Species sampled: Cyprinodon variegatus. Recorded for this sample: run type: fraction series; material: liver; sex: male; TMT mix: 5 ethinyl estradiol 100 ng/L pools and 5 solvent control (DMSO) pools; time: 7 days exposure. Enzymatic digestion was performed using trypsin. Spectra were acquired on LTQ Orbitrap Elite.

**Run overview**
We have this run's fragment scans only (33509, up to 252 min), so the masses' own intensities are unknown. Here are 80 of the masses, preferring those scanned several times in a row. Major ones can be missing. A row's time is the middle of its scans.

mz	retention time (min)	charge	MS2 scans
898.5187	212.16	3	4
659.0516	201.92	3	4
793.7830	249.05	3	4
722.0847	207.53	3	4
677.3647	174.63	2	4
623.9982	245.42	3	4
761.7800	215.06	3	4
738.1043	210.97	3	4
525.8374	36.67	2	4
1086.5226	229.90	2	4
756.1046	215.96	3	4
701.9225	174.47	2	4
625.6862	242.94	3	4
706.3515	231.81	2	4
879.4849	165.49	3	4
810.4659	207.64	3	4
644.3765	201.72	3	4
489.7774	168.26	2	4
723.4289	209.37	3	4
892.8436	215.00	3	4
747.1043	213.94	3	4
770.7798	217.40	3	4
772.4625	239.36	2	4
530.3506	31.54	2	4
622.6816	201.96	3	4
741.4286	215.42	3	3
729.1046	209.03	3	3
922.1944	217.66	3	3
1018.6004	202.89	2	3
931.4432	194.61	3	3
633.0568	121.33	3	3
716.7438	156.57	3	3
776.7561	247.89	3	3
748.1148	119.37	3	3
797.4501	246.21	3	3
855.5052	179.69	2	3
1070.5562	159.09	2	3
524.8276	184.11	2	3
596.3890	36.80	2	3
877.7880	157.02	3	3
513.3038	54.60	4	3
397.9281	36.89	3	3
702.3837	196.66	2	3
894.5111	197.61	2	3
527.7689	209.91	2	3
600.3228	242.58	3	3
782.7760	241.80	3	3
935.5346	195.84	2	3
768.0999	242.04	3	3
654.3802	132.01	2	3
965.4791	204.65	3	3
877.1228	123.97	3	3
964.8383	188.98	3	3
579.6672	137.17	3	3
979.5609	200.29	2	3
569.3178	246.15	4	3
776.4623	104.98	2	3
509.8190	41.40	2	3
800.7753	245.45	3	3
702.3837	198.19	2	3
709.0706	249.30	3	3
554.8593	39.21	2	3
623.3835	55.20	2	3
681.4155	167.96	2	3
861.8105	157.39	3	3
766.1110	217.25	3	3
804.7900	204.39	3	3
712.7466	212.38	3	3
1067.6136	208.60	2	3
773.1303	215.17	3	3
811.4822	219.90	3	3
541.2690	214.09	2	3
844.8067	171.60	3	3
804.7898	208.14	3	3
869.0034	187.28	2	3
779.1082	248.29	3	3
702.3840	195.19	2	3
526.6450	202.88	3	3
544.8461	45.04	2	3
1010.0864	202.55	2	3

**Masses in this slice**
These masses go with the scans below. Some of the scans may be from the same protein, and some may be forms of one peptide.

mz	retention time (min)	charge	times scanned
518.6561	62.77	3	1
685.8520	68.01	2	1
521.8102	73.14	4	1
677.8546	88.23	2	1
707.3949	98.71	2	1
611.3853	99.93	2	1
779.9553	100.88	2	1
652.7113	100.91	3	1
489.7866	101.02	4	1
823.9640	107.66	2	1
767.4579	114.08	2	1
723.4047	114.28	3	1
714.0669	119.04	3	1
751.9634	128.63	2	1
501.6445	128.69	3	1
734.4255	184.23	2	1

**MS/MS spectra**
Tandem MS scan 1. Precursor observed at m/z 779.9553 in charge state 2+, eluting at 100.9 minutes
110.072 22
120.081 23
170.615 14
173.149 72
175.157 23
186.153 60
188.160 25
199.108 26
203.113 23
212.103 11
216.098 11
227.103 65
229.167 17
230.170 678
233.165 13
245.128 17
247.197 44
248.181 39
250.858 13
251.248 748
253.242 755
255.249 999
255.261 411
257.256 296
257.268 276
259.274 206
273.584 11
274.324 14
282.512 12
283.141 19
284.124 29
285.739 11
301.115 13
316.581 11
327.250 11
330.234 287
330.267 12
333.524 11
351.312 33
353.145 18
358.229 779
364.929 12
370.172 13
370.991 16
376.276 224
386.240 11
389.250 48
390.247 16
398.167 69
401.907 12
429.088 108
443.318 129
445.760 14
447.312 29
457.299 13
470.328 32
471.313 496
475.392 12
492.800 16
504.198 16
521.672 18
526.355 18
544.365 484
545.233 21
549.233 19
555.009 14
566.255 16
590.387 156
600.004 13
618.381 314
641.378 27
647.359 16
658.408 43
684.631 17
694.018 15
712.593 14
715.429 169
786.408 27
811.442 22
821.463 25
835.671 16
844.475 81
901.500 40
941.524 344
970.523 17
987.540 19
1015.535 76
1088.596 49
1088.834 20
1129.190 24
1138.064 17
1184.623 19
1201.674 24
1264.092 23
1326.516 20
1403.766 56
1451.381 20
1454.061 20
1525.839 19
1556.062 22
Best hit: (tmt)-QLFPEGNPAK(tmt) [high, 99%]
Peak labels:
120.081  imm. F
230.170  intact tag
283.141  int(NPA)
284.124  int(PEG)
301.115  int(EGN)
330.234  a1
358.229  b1
376.276  y1
398.167  int(PEGN)
443.318  a2
447.312  y2
471.313  b2
526.355  y3-H2O
544.365  y3
566.255  int(PEGNPA)
590.387  a3
618.381  b3
641.378  y4-NH3
658.408  y4
715.429  b4
844.475  b5
901.500  b6
941.524  y7
987.540  a7
1015.535  b7
1088.596  y8
1201.674  y9

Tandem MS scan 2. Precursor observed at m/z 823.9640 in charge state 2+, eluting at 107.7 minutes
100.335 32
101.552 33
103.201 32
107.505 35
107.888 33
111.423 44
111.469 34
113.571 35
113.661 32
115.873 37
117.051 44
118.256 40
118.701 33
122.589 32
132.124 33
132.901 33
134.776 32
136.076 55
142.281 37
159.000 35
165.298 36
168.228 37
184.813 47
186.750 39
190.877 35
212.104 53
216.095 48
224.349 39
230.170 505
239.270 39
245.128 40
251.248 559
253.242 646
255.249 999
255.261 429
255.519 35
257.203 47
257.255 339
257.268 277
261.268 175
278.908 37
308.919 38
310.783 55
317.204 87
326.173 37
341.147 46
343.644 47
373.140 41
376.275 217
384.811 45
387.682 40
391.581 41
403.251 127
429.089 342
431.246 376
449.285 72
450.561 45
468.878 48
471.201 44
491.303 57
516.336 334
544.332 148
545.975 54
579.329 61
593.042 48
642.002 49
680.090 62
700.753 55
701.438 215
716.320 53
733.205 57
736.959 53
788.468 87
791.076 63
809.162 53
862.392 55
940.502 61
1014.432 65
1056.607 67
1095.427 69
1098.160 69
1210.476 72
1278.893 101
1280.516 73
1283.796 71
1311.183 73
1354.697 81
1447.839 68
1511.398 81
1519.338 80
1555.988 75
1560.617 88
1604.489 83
Best hit: (tmt)-SNLPSMSPIDK(tmt) [high, 99%]
Peak labels:
230.170  intact tag
317.204  b1
376.275  y1
403.251  a2
431.246  b2
491.303  y2
516.336  a3
544.332  b3
701.438  y4
788.468  y5

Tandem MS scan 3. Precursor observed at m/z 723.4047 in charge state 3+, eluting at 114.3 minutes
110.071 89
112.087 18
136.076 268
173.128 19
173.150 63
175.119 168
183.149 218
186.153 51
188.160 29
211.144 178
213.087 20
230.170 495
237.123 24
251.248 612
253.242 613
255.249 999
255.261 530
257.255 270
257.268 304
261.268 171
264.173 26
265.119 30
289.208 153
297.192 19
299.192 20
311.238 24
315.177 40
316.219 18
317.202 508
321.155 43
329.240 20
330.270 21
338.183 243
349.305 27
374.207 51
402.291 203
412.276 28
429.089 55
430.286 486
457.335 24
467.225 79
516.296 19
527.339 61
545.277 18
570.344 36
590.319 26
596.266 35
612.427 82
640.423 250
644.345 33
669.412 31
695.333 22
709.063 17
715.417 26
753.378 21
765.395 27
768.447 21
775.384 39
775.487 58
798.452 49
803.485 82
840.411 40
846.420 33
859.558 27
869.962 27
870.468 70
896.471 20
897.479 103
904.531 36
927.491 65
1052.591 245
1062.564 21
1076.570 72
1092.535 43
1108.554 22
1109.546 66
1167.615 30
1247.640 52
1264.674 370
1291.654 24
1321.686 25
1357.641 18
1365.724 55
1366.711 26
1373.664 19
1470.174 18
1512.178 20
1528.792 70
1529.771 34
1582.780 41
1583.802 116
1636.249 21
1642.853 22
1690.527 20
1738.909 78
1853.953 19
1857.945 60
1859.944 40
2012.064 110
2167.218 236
Best hit: (tmt)-SLPIYTPDK(tmt)VEEYR [high, 99%]
Peak labels:
112.087  imm. R-NH3
136.076  imm. Y
175.119  y1
230.170  intact tag
289.208  a1
317.202  b1
321.155  y2-NH3
338.183  y2
374.207  int(PIY)
402.291  a2
412.276  b2-H2O
430.286  b2
467.225  y3
527.339  b3
570.344  int(PDK(tmt))
596.266  y4
612.427  a4
640.423  b4
669.412  int(PDK(tmt)V)
695.333  y5
715.417  int(K(tmt)VEE)
775.487  a5
798.452  int(PDK(tmt)VE)
803.485  b5
869.962  y12++
904.531  b6
1052.591  y6
1167.615  y7
1247.640  y8-NH3
1264.674  y8
1365.724  y9
1528.792  y10
1738.909  y12

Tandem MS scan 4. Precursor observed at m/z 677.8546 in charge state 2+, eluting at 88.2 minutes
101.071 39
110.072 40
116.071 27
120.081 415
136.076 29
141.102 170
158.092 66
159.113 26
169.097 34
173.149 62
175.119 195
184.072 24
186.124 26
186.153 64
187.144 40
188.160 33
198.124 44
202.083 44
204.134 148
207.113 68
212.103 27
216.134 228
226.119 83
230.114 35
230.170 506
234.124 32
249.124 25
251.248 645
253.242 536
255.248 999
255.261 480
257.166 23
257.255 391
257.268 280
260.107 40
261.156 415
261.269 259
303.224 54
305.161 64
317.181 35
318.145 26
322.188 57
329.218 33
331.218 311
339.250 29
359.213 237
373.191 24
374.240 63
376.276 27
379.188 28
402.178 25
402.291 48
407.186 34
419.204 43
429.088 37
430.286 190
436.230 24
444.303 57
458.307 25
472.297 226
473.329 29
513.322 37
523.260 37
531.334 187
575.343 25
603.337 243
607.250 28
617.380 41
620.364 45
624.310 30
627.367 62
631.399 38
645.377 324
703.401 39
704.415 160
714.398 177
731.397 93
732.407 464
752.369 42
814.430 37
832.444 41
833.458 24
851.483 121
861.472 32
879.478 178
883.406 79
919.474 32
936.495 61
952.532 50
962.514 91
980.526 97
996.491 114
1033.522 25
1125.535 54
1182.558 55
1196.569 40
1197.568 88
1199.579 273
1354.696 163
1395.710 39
Best hit: (tmt)-ELMQTSNFR [high, 99%]
Peak labels:
101.071  imm. Q
120.081  imm. F
158.092  y1-NH3
175.119  y1
230.170  intact tag
305.161  y2-NH3
322.188  y2
331.218  a1
359.213  b1
373.191  int(LMQ)
419.204  y3-NH3
436.230  y3
444.303  a2
472.297  b2
523.260  y4
575.343  a3
603.337  b3
624.310  y5
703.401  a4
731.397  b4
752.369  y6
814.430  b5-H2O
832.444  b5
883.406  y7
919.474  b6
996.491  y8
1033.522  b7
1354.696  prec

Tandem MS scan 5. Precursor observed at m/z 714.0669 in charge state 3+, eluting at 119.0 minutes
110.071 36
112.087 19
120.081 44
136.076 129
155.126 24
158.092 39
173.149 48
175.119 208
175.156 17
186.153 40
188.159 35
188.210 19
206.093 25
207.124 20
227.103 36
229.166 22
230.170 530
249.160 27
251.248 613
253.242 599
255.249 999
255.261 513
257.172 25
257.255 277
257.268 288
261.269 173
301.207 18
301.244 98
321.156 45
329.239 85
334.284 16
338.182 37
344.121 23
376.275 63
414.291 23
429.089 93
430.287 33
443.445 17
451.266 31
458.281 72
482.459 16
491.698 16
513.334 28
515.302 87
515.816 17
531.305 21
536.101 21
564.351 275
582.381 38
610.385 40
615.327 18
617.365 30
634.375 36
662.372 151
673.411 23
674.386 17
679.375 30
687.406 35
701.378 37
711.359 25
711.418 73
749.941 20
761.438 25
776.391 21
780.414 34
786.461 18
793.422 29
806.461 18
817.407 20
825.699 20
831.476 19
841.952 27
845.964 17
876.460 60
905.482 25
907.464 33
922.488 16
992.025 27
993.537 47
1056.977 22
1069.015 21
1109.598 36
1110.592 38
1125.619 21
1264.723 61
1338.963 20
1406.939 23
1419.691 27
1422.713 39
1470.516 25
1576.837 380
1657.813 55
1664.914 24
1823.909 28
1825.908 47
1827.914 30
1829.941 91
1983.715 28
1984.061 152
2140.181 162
Best hit: (tmt)-VEGFVDK(tmt)NNDLLYR [high, 99%]
Peak labels:
112.087  imm. R-NH3
120.081  imm. F
136.076  imm. Y
158.092  y1-NH3
175.119  y1
230.170  intact tag
301.244  a1
321.156  y2-NH3
329.239  b1
338.182  y2
344.121  int(NND)
430.287  a2
451.266  y3
458.281  b2
515.302  b3
564.351  y4
617.365  b7++
634.375  a4
662.372  b4
674.386  b8++
679.375  y5
701.378  int(DK(tmt)NN)
761.438  b5
776.391  y6-NH3
780.414  b10-NH3++
793.422  y6
841.952  y12++
876.460  b6
907.464  y7
1264.723  y8
1576.837  b10
2140.181  prec

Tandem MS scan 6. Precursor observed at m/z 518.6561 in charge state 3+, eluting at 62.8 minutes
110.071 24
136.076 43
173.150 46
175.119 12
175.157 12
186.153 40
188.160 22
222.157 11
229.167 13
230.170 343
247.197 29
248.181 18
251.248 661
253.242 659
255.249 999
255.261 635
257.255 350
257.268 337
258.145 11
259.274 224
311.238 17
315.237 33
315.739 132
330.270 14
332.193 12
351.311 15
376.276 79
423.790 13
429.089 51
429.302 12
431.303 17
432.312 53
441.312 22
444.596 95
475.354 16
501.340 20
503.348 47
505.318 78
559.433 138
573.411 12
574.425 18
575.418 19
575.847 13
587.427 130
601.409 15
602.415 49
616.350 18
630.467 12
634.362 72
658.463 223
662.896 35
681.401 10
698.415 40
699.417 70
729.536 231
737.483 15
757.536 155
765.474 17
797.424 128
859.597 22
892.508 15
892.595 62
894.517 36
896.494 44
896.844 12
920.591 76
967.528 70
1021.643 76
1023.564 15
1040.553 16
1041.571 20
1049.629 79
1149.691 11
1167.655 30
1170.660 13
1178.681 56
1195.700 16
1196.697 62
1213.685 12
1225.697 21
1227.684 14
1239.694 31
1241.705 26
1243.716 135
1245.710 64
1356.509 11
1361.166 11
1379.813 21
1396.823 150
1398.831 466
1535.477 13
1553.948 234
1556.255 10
Best hit: (tmt)-K(tmt)AVYEEK(tmt) [high, 99%]
Peak labels:
136.076  imm. Y
230.170  intact tag
376.276  y1
505.318  y2
559.433  a1
587.427  b1
616.350  y3-H2O
630.467  a2
634.362  y3
658.463  b2
729.536  a3
757.536  b3
797.424  y4
892.595  a4
896.494  y5
920.591  b4
967.528  y6
1021.643  a5
1049.629  b5
1178.681  b6
1553.948  prec

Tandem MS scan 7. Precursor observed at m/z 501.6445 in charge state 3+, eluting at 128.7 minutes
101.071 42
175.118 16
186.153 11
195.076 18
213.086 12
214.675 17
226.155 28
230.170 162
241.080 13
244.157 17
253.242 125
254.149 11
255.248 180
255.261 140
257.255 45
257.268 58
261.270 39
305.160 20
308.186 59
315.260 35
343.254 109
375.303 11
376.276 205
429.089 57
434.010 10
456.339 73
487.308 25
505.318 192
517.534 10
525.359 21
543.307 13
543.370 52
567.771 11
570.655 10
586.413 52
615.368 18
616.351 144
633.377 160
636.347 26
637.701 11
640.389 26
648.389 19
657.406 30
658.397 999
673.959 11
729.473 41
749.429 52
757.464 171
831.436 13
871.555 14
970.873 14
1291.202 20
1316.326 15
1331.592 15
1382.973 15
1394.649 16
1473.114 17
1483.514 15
Best hit: (tmt)-LISDVIQEK(tmt) [high, 99%]
Peak labels:
101.071  imm. Q
230.170  intact tag
244.157  y2-H2O++
308.186  y3-H2O++
315.260  a1
343.254  b1
376.276  y1
456.339  b2
487.308  y2-H2O
505.318  y2
525.359  b3-H2O
543.370  b3
615.368  y3-H2O
616.351  y3-NH3
633.377  y3
640.389  b4-H2O
658.397  b4
729.473  a5
757.464  b5

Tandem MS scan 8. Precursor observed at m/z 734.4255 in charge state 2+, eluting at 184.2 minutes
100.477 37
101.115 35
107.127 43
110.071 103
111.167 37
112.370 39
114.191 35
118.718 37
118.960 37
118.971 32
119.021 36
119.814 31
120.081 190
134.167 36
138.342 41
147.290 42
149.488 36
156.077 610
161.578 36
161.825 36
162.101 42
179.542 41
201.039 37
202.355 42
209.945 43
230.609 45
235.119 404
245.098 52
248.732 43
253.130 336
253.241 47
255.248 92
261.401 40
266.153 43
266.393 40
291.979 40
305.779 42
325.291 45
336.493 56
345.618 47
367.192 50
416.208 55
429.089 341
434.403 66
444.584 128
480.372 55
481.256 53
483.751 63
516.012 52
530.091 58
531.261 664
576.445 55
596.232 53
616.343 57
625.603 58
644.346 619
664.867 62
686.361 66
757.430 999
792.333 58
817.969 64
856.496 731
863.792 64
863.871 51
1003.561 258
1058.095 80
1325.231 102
Best hit: (tmt)-DADILVFVIPH [high, 99%]
Peak labels:
110.071  imm. H
120.081  imm. F
156.077  y1
235.119  y2-H2O
253.130  y2
531.261  b3
644.346  b4
757.430  b5
856.496  b6
1003.561  b7

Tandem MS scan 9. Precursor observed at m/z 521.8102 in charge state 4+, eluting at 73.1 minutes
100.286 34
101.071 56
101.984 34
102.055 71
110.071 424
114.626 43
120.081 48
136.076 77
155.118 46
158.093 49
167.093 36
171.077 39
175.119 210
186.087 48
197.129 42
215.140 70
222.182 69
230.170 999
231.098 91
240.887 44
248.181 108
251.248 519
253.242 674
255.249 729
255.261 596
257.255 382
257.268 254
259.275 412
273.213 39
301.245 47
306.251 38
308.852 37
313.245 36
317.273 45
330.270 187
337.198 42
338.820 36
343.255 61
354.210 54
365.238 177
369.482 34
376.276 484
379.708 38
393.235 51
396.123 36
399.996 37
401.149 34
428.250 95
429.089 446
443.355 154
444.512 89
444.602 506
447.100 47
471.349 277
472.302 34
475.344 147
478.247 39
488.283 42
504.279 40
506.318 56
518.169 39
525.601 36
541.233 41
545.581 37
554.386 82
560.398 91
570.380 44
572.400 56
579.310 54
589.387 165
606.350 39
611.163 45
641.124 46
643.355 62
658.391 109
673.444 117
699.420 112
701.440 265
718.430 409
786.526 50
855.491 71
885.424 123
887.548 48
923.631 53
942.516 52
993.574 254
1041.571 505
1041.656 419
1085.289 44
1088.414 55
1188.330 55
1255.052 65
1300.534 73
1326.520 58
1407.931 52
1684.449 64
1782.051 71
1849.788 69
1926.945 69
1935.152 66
Best hit: K(tmt)LTEIINTSHENVK(tmt) [high, 98%]
Peak labels:
102.055  imm. E
110.071  imm. H
230.170  intact tag
330.270  a1
376.276  y1
428.250  y5++
443.355  a2
471.349  b2
475.344  y2
554.386  b3-H2O
572.400  b3
579.310  y8++
589.387  y3
673.444  a4
701.440  b4
718.430  y4
855.491  y5
942.516  y6
1041.656  b7

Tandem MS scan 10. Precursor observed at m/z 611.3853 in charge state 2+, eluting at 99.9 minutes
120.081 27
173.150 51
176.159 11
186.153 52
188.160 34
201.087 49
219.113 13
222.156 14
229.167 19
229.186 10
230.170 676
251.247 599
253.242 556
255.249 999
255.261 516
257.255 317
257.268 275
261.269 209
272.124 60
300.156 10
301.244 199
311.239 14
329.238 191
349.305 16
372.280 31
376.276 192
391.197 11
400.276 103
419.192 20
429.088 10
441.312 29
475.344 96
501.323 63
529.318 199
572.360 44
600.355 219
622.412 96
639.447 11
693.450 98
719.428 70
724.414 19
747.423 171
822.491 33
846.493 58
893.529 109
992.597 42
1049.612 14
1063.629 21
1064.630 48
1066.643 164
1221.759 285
Best hit: (tmt)-VAEAFVK(tmt) [high, 99%]
Peak labels:
120.081  imm. F
230.170  intact tag
272.124  int(AEA)
301.244  a1
329.238  b1
372.280  a2
376.276  y1
400.276  b2
419.192  int(AEAF)
475.344  y2
501.323  a3
529.318  b3
572.360  a4
600.355  b4
622.412  y3
693.450  y4
719.428  a5
747.423  b5
822.491  y5
846.493  b6
893.529  y6
1221.759  prec

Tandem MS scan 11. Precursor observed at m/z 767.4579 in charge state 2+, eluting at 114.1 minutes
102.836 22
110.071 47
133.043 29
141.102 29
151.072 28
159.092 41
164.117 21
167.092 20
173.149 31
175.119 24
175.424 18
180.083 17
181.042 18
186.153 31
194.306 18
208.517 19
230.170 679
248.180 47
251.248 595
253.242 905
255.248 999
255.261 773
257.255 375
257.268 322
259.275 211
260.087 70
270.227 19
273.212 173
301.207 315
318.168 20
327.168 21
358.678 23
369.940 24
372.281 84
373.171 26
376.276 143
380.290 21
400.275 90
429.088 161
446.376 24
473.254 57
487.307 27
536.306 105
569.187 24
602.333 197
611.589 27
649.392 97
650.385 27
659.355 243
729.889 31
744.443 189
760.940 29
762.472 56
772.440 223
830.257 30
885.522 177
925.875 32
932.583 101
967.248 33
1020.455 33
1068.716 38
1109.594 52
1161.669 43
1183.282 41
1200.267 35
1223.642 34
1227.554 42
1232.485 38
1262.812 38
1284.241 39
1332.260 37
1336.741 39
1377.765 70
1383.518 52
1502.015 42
Best hit: (tmt)-AVSDGIILC(cam)K(tmt) [high, 99%]
Peak labels:
133.043  imm. C(cam)
230.170  intact tag
260.087  int(SDG)
273.212  a1
301.207  b1
372.281  a2
373.171  int(SDGI)
376.276  y1
400.275  b2
487.307  b3
536.306  y2
602.333  b4
649.392  y3
659.355  b5
744.443  a6
762.472  y4
772.440  b6
885.522  b7
932.583  y6

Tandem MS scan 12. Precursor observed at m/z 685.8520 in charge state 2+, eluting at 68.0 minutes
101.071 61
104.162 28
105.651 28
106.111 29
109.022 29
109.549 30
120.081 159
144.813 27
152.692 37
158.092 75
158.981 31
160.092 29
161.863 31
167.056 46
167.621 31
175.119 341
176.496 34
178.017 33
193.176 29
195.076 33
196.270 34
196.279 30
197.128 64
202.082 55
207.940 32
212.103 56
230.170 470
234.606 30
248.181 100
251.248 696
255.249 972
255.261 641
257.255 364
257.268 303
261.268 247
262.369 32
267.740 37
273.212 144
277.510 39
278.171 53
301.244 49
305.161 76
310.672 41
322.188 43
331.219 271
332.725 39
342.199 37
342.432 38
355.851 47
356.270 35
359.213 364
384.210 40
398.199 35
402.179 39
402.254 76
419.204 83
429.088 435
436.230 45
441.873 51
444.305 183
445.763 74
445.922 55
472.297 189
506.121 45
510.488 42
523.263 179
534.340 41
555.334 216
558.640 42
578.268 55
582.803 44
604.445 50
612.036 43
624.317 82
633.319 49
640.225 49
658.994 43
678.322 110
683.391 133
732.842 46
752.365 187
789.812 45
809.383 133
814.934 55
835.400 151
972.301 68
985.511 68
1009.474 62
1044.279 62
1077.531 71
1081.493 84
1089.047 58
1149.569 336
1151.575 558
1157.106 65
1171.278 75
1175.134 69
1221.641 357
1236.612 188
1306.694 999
Relative to scan 4, this peptide measures about 15.99 Da heavier. The peaks in common include scan 4's b1, b2, y1, y2, y3, y4, y5 and y6.
Best hit: (tmt)-ELM(ox)QTSNFR [high, 99%]
Peak labels:
101.071  imm. Q
120.081  imm. F
158.092  y1-NH3
175.119  y1
230.170  intact tag
305.161  y2-NH3
322.188  y2
331.219  a1
359.213  b1
419.204  y3-NH3
436.230  y3
444.305  a2
472.297  b2
523.263  y4
555.334  b3-CH4SO
624.317  y5
683.391  b4-CH4SO
752.365  y6
985.511  b7-CH4SO

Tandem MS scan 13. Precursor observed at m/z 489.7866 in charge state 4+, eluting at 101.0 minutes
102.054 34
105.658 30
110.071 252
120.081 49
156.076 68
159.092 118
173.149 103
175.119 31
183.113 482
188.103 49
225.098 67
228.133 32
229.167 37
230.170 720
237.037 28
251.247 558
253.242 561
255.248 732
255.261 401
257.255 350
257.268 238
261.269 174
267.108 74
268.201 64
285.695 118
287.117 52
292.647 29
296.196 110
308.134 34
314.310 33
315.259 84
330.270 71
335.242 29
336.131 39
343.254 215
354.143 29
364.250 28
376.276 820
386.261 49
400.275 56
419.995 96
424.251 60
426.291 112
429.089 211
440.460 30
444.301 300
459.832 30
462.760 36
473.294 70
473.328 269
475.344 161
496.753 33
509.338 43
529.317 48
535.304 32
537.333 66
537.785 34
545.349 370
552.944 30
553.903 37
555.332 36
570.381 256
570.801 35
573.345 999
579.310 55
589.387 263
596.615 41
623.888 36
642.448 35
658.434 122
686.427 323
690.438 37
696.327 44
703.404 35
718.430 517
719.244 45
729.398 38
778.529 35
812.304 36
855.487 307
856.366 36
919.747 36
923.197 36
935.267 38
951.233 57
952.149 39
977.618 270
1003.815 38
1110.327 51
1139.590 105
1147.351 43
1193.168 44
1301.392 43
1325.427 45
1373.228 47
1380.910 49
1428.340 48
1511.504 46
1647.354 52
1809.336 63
Relative to scan 9, this peptide measures about 128.09 Da lighter. Recurring here: that scan's y1, y2, y3, y4, y5 and y8++. Moved by the same mass: scan 9's b2 to 343.254 (b1 here), b3 to 444.301 (b2 here), b4 to 573.345 (b3 here).
Best hit: (tmt)-LTEIINTSHENVK(tmt) [high, 99%]
Peak labels:
102.054  imm. E
110.071  imm. H
230.170  intact tag
315.259  a1
336.131  int(SHE-H2O)
343.254  b1
354.143  int(SHE)
376.276  y1
426.291  b2-H2O
444.301  b2
462.760  y6-H2O++
475.344  y2
545.349  a3
555.332  b3-H2O
570.801  y8-NH3++
573.345  b3
579.310  y8++
589.387  y3
658.434  a4
686.427  b4
718.430  y4
855.487  y5
1139.590  y8-H2O

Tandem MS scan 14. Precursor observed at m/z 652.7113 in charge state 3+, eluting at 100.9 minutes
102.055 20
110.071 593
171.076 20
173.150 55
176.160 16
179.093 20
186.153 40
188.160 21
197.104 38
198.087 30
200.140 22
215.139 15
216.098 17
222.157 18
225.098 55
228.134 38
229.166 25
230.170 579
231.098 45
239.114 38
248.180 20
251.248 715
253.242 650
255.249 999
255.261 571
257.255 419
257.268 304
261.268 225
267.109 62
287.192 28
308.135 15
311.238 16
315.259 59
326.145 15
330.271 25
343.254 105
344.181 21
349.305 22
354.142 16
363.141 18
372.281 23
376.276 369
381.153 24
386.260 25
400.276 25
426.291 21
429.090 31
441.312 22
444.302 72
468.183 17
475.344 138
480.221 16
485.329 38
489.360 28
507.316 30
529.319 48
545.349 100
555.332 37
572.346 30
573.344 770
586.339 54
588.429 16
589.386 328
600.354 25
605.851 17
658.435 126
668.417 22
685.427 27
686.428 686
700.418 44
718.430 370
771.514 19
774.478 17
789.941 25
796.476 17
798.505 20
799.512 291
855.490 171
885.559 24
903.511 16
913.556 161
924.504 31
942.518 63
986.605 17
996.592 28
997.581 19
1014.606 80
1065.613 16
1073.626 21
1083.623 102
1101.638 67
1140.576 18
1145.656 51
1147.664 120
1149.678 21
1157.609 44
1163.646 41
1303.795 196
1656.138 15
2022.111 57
The same neutral mass as scan 13, in a different charge state and at about the same time. The peaks in common include scan 13's b2, b3, b4, y1, y2, y3, y4 and y5.
Best hit: (tmt)-LTEIINTSHENVK(tmt) [high, 99%]
Peak labels:
102.055  imm. E
110.071  imm. H
197.104  int(SH-CO)
198.087  int(NT-H2O)
200.140  int(IN-CO)
216.098  int(NT)
225.098  int(SH)
228.134  int(IN)
230.170  intact tag
231.098  int(TE)
239.114  int(HE-CO)
267.109  int(HE)
308.135  int(TSH-H2O)
315.259  a1
326.145  int(TSH)
343.254  b1
344.181  int(TEI)
354.142  int(SHE)
363.141  int(HEN-H2O)
376.276  y1
381.153  int(HEN)
426.291  b2-H2O
444.302  b2
468.183  int(SHEN)
475.344  y2
480.221  int(HENV)
545.349  a3
555.332  b3-H2O
573.344  b3
589.386  y3
658.435  a4
668.417  b4-H2O
686.428  b4
700.418  y4-H2O
718.430  y4
771.514  a5
799.512  b5
855.490  y5
885.559  a6
913.556  b6
924.504  y6-H2O
942.518  y6
986.605  a7
996.592  b7-H2O
997.581  b7-NH3
1014.606  b7
1083.623  b8-H2O
1101.638  b8
1140.576  y8-NH3
1157.609  y8

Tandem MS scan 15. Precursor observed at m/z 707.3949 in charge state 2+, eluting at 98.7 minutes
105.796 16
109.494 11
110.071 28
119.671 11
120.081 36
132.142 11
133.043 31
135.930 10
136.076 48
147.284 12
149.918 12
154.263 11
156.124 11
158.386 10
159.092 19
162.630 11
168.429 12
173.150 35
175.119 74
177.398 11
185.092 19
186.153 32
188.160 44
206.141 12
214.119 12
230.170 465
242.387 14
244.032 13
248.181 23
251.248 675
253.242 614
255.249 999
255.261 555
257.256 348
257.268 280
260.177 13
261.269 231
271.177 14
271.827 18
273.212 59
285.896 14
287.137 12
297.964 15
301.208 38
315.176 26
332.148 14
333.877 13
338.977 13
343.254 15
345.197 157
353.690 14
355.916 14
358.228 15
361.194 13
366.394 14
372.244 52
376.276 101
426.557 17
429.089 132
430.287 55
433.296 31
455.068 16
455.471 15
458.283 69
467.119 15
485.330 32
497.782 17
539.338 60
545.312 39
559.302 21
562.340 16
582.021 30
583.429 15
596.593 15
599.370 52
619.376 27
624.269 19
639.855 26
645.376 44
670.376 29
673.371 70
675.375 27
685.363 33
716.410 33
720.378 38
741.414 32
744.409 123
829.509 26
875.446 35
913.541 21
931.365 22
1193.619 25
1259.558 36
Best hit: (tmt)-DLSQAMYK(tmt) [fairly high, 90%]
Peak labels:
136.076  imm. Y
230.170  intact tag
345.197  b1
376.276  y1
430.287  a2
458.283  b2
539.338  y2
545.312  b3
645.376  a4
670.376  y3
673.371  b4
716.410  a5
741.414  y4
744.409  b5
875.446  b6

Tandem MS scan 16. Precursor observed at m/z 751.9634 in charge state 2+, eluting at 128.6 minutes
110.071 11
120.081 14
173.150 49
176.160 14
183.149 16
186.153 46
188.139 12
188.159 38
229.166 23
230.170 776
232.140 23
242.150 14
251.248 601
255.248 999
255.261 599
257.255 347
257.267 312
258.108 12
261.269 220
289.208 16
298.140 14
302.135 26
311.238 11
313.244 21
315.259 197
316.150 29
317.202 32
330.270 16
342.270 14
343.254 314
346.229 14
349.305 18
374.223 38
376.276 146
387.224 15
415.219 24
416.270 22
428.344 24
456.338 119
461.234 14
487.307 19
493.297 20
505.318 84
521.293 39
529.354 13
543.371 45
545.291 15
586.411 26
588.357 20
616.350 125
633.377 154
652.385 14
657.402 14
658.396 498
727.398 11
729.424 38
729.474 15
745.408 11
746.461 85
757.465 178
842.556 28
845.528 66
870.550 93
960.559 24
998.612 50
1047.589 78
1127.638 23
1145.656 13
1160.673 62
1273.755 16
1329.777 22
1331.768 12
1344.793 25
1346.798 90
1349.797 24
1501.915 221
The same neutral mass as scan 7, at another charge and at about the same time. Shared peaks include scan 7's b1, b2, b3, b4, b5, y1, y2 and y3.
Best hit: (tmt)-LISDVIQEK(tmt) [high, 99%]
Peak labels:
230.170  intact tag
298.140  int(ISD-H2O)
302.135  int(SDV)
315.259  a1
316.150  int(ISD)
343.254  b1
376.276  y1
415.219  int(ISDV)
428.344  a2
456.338  b2
487.307  y2-H2O
505.318  y2
543.371  b3
616.350  y3-NH3
633.377  y3
658.396  b4
729.474  a5
746.461  y4
757.465  b5
842.556  a6
845.528  y5
870.550  b6
960.559  y6
998.612  b7
1047.589  y7
1160.673  y8

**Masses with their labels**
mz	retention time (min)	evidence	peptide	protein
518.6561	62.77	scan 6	(tmt)-K(tmt)AVYEEK(tmt)	Unconventional myosin-Ib (A0A3Q2C8I6)
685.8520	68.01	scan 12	(tmt)-ELM(ox)QTSNFR	Glycerol-3-phosphate dehydrogenase [NAD(+)] (A0A3Q2EBD1)
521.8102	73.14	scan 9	K(tmt)LTEIINTSHENVK(tmt)	Glycerol-3-phosphate dehydrogenase [NAD(+)] (A0A3Q2EBD1)
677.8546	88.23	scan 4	(tmt)-ELMQTSNFR	Glycerol-3-phosphate dehydrogenase [NAD(+)] (A0A3Q2EBD1)
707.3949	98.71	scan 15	(tmt)-DLSQAMYK(tmt)	Unconventional myosin-Ib (A0A3Q2C8I6)
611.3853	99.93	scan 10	(tmt)-VAEAFVK(tmt)	Glycerol-3-phosphate dehydrogenase [NAD(+)] (A0A3Q2EBD1)
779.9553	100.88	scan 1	(tmt)-QLFPEGNPAK(tmt)	Unconventional myosin-Ib (A0A3Q2C8I6)
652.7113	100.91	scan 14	(tmt)-LTEIINTSHENVK(tmt)	Glycerol-3-phosphate dehydrogenase [NAD(+)] (A0A3Q2EBD1)
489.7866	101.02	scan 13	(tmt)-LTEIINTSHENVK(tmt)	Glycerol-3-phosphate dehydrogenase [NAD(+)] (A0A3Q2EBD1)
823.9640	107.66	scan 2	(tmt)-SNLPSMSPIDK(tmt)	Unconventional myosin-Ib (A0A3Q2C8I6)
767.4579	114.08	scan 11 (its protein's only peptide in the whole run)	(tmt)-AVSDGIILC(cam)K(tmt)	Plastin-3 (A0A3Q2DEP1) (rests on one peptide)
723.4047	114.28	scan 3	(tmt)-SLPIYTPDK(tmt)VEEYR	Unconventional myosin-Ib (A0A3Q2C8I6)
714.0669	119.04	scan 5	(tmt)-VEGFVDK(tmt)NNDLLYR	Unconventional myosin-Ib (A0A3Q2C8I6)
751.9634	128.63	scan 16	(tmt)-LISDVIQEK(tmt)	Glycerol-3-phosphate dehydrogenase [NAD(+)] (A0A3Q2EBD1)
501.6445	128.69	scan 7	(tmt)-LISDVIQEK(tmt)	Glycerol-3-phosphate dehydrogenase [NAD(+)] (A0A3Q2EBD1)
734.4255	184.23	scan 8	(tmt)-DADILVFVIPH	Glycerol-3-phosphate dehydrogenase [NAD(+)] (A0A3Q2EBD1)

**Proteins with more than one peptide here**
- Scans 1, 2, 3, 5, 6 and 15: 6 peptides of Unconventional myosin-Ib (A0A3Q2C8I6). These scans cover residues 57-70, 520-541, 549-558, 917-927 and 965-971 of its 1170 residues.
- Scans 4, 7, 8, 9, 10, 12, 13, 14 and 16: 6 peptides of Glycerol-3-phosphate dehydrogenase [NAD(+)] (A0A3Q2EBD1). These scans cover residues 50-63, 86-96, 132-140, 180-188 and 275-281 of its 351 residues.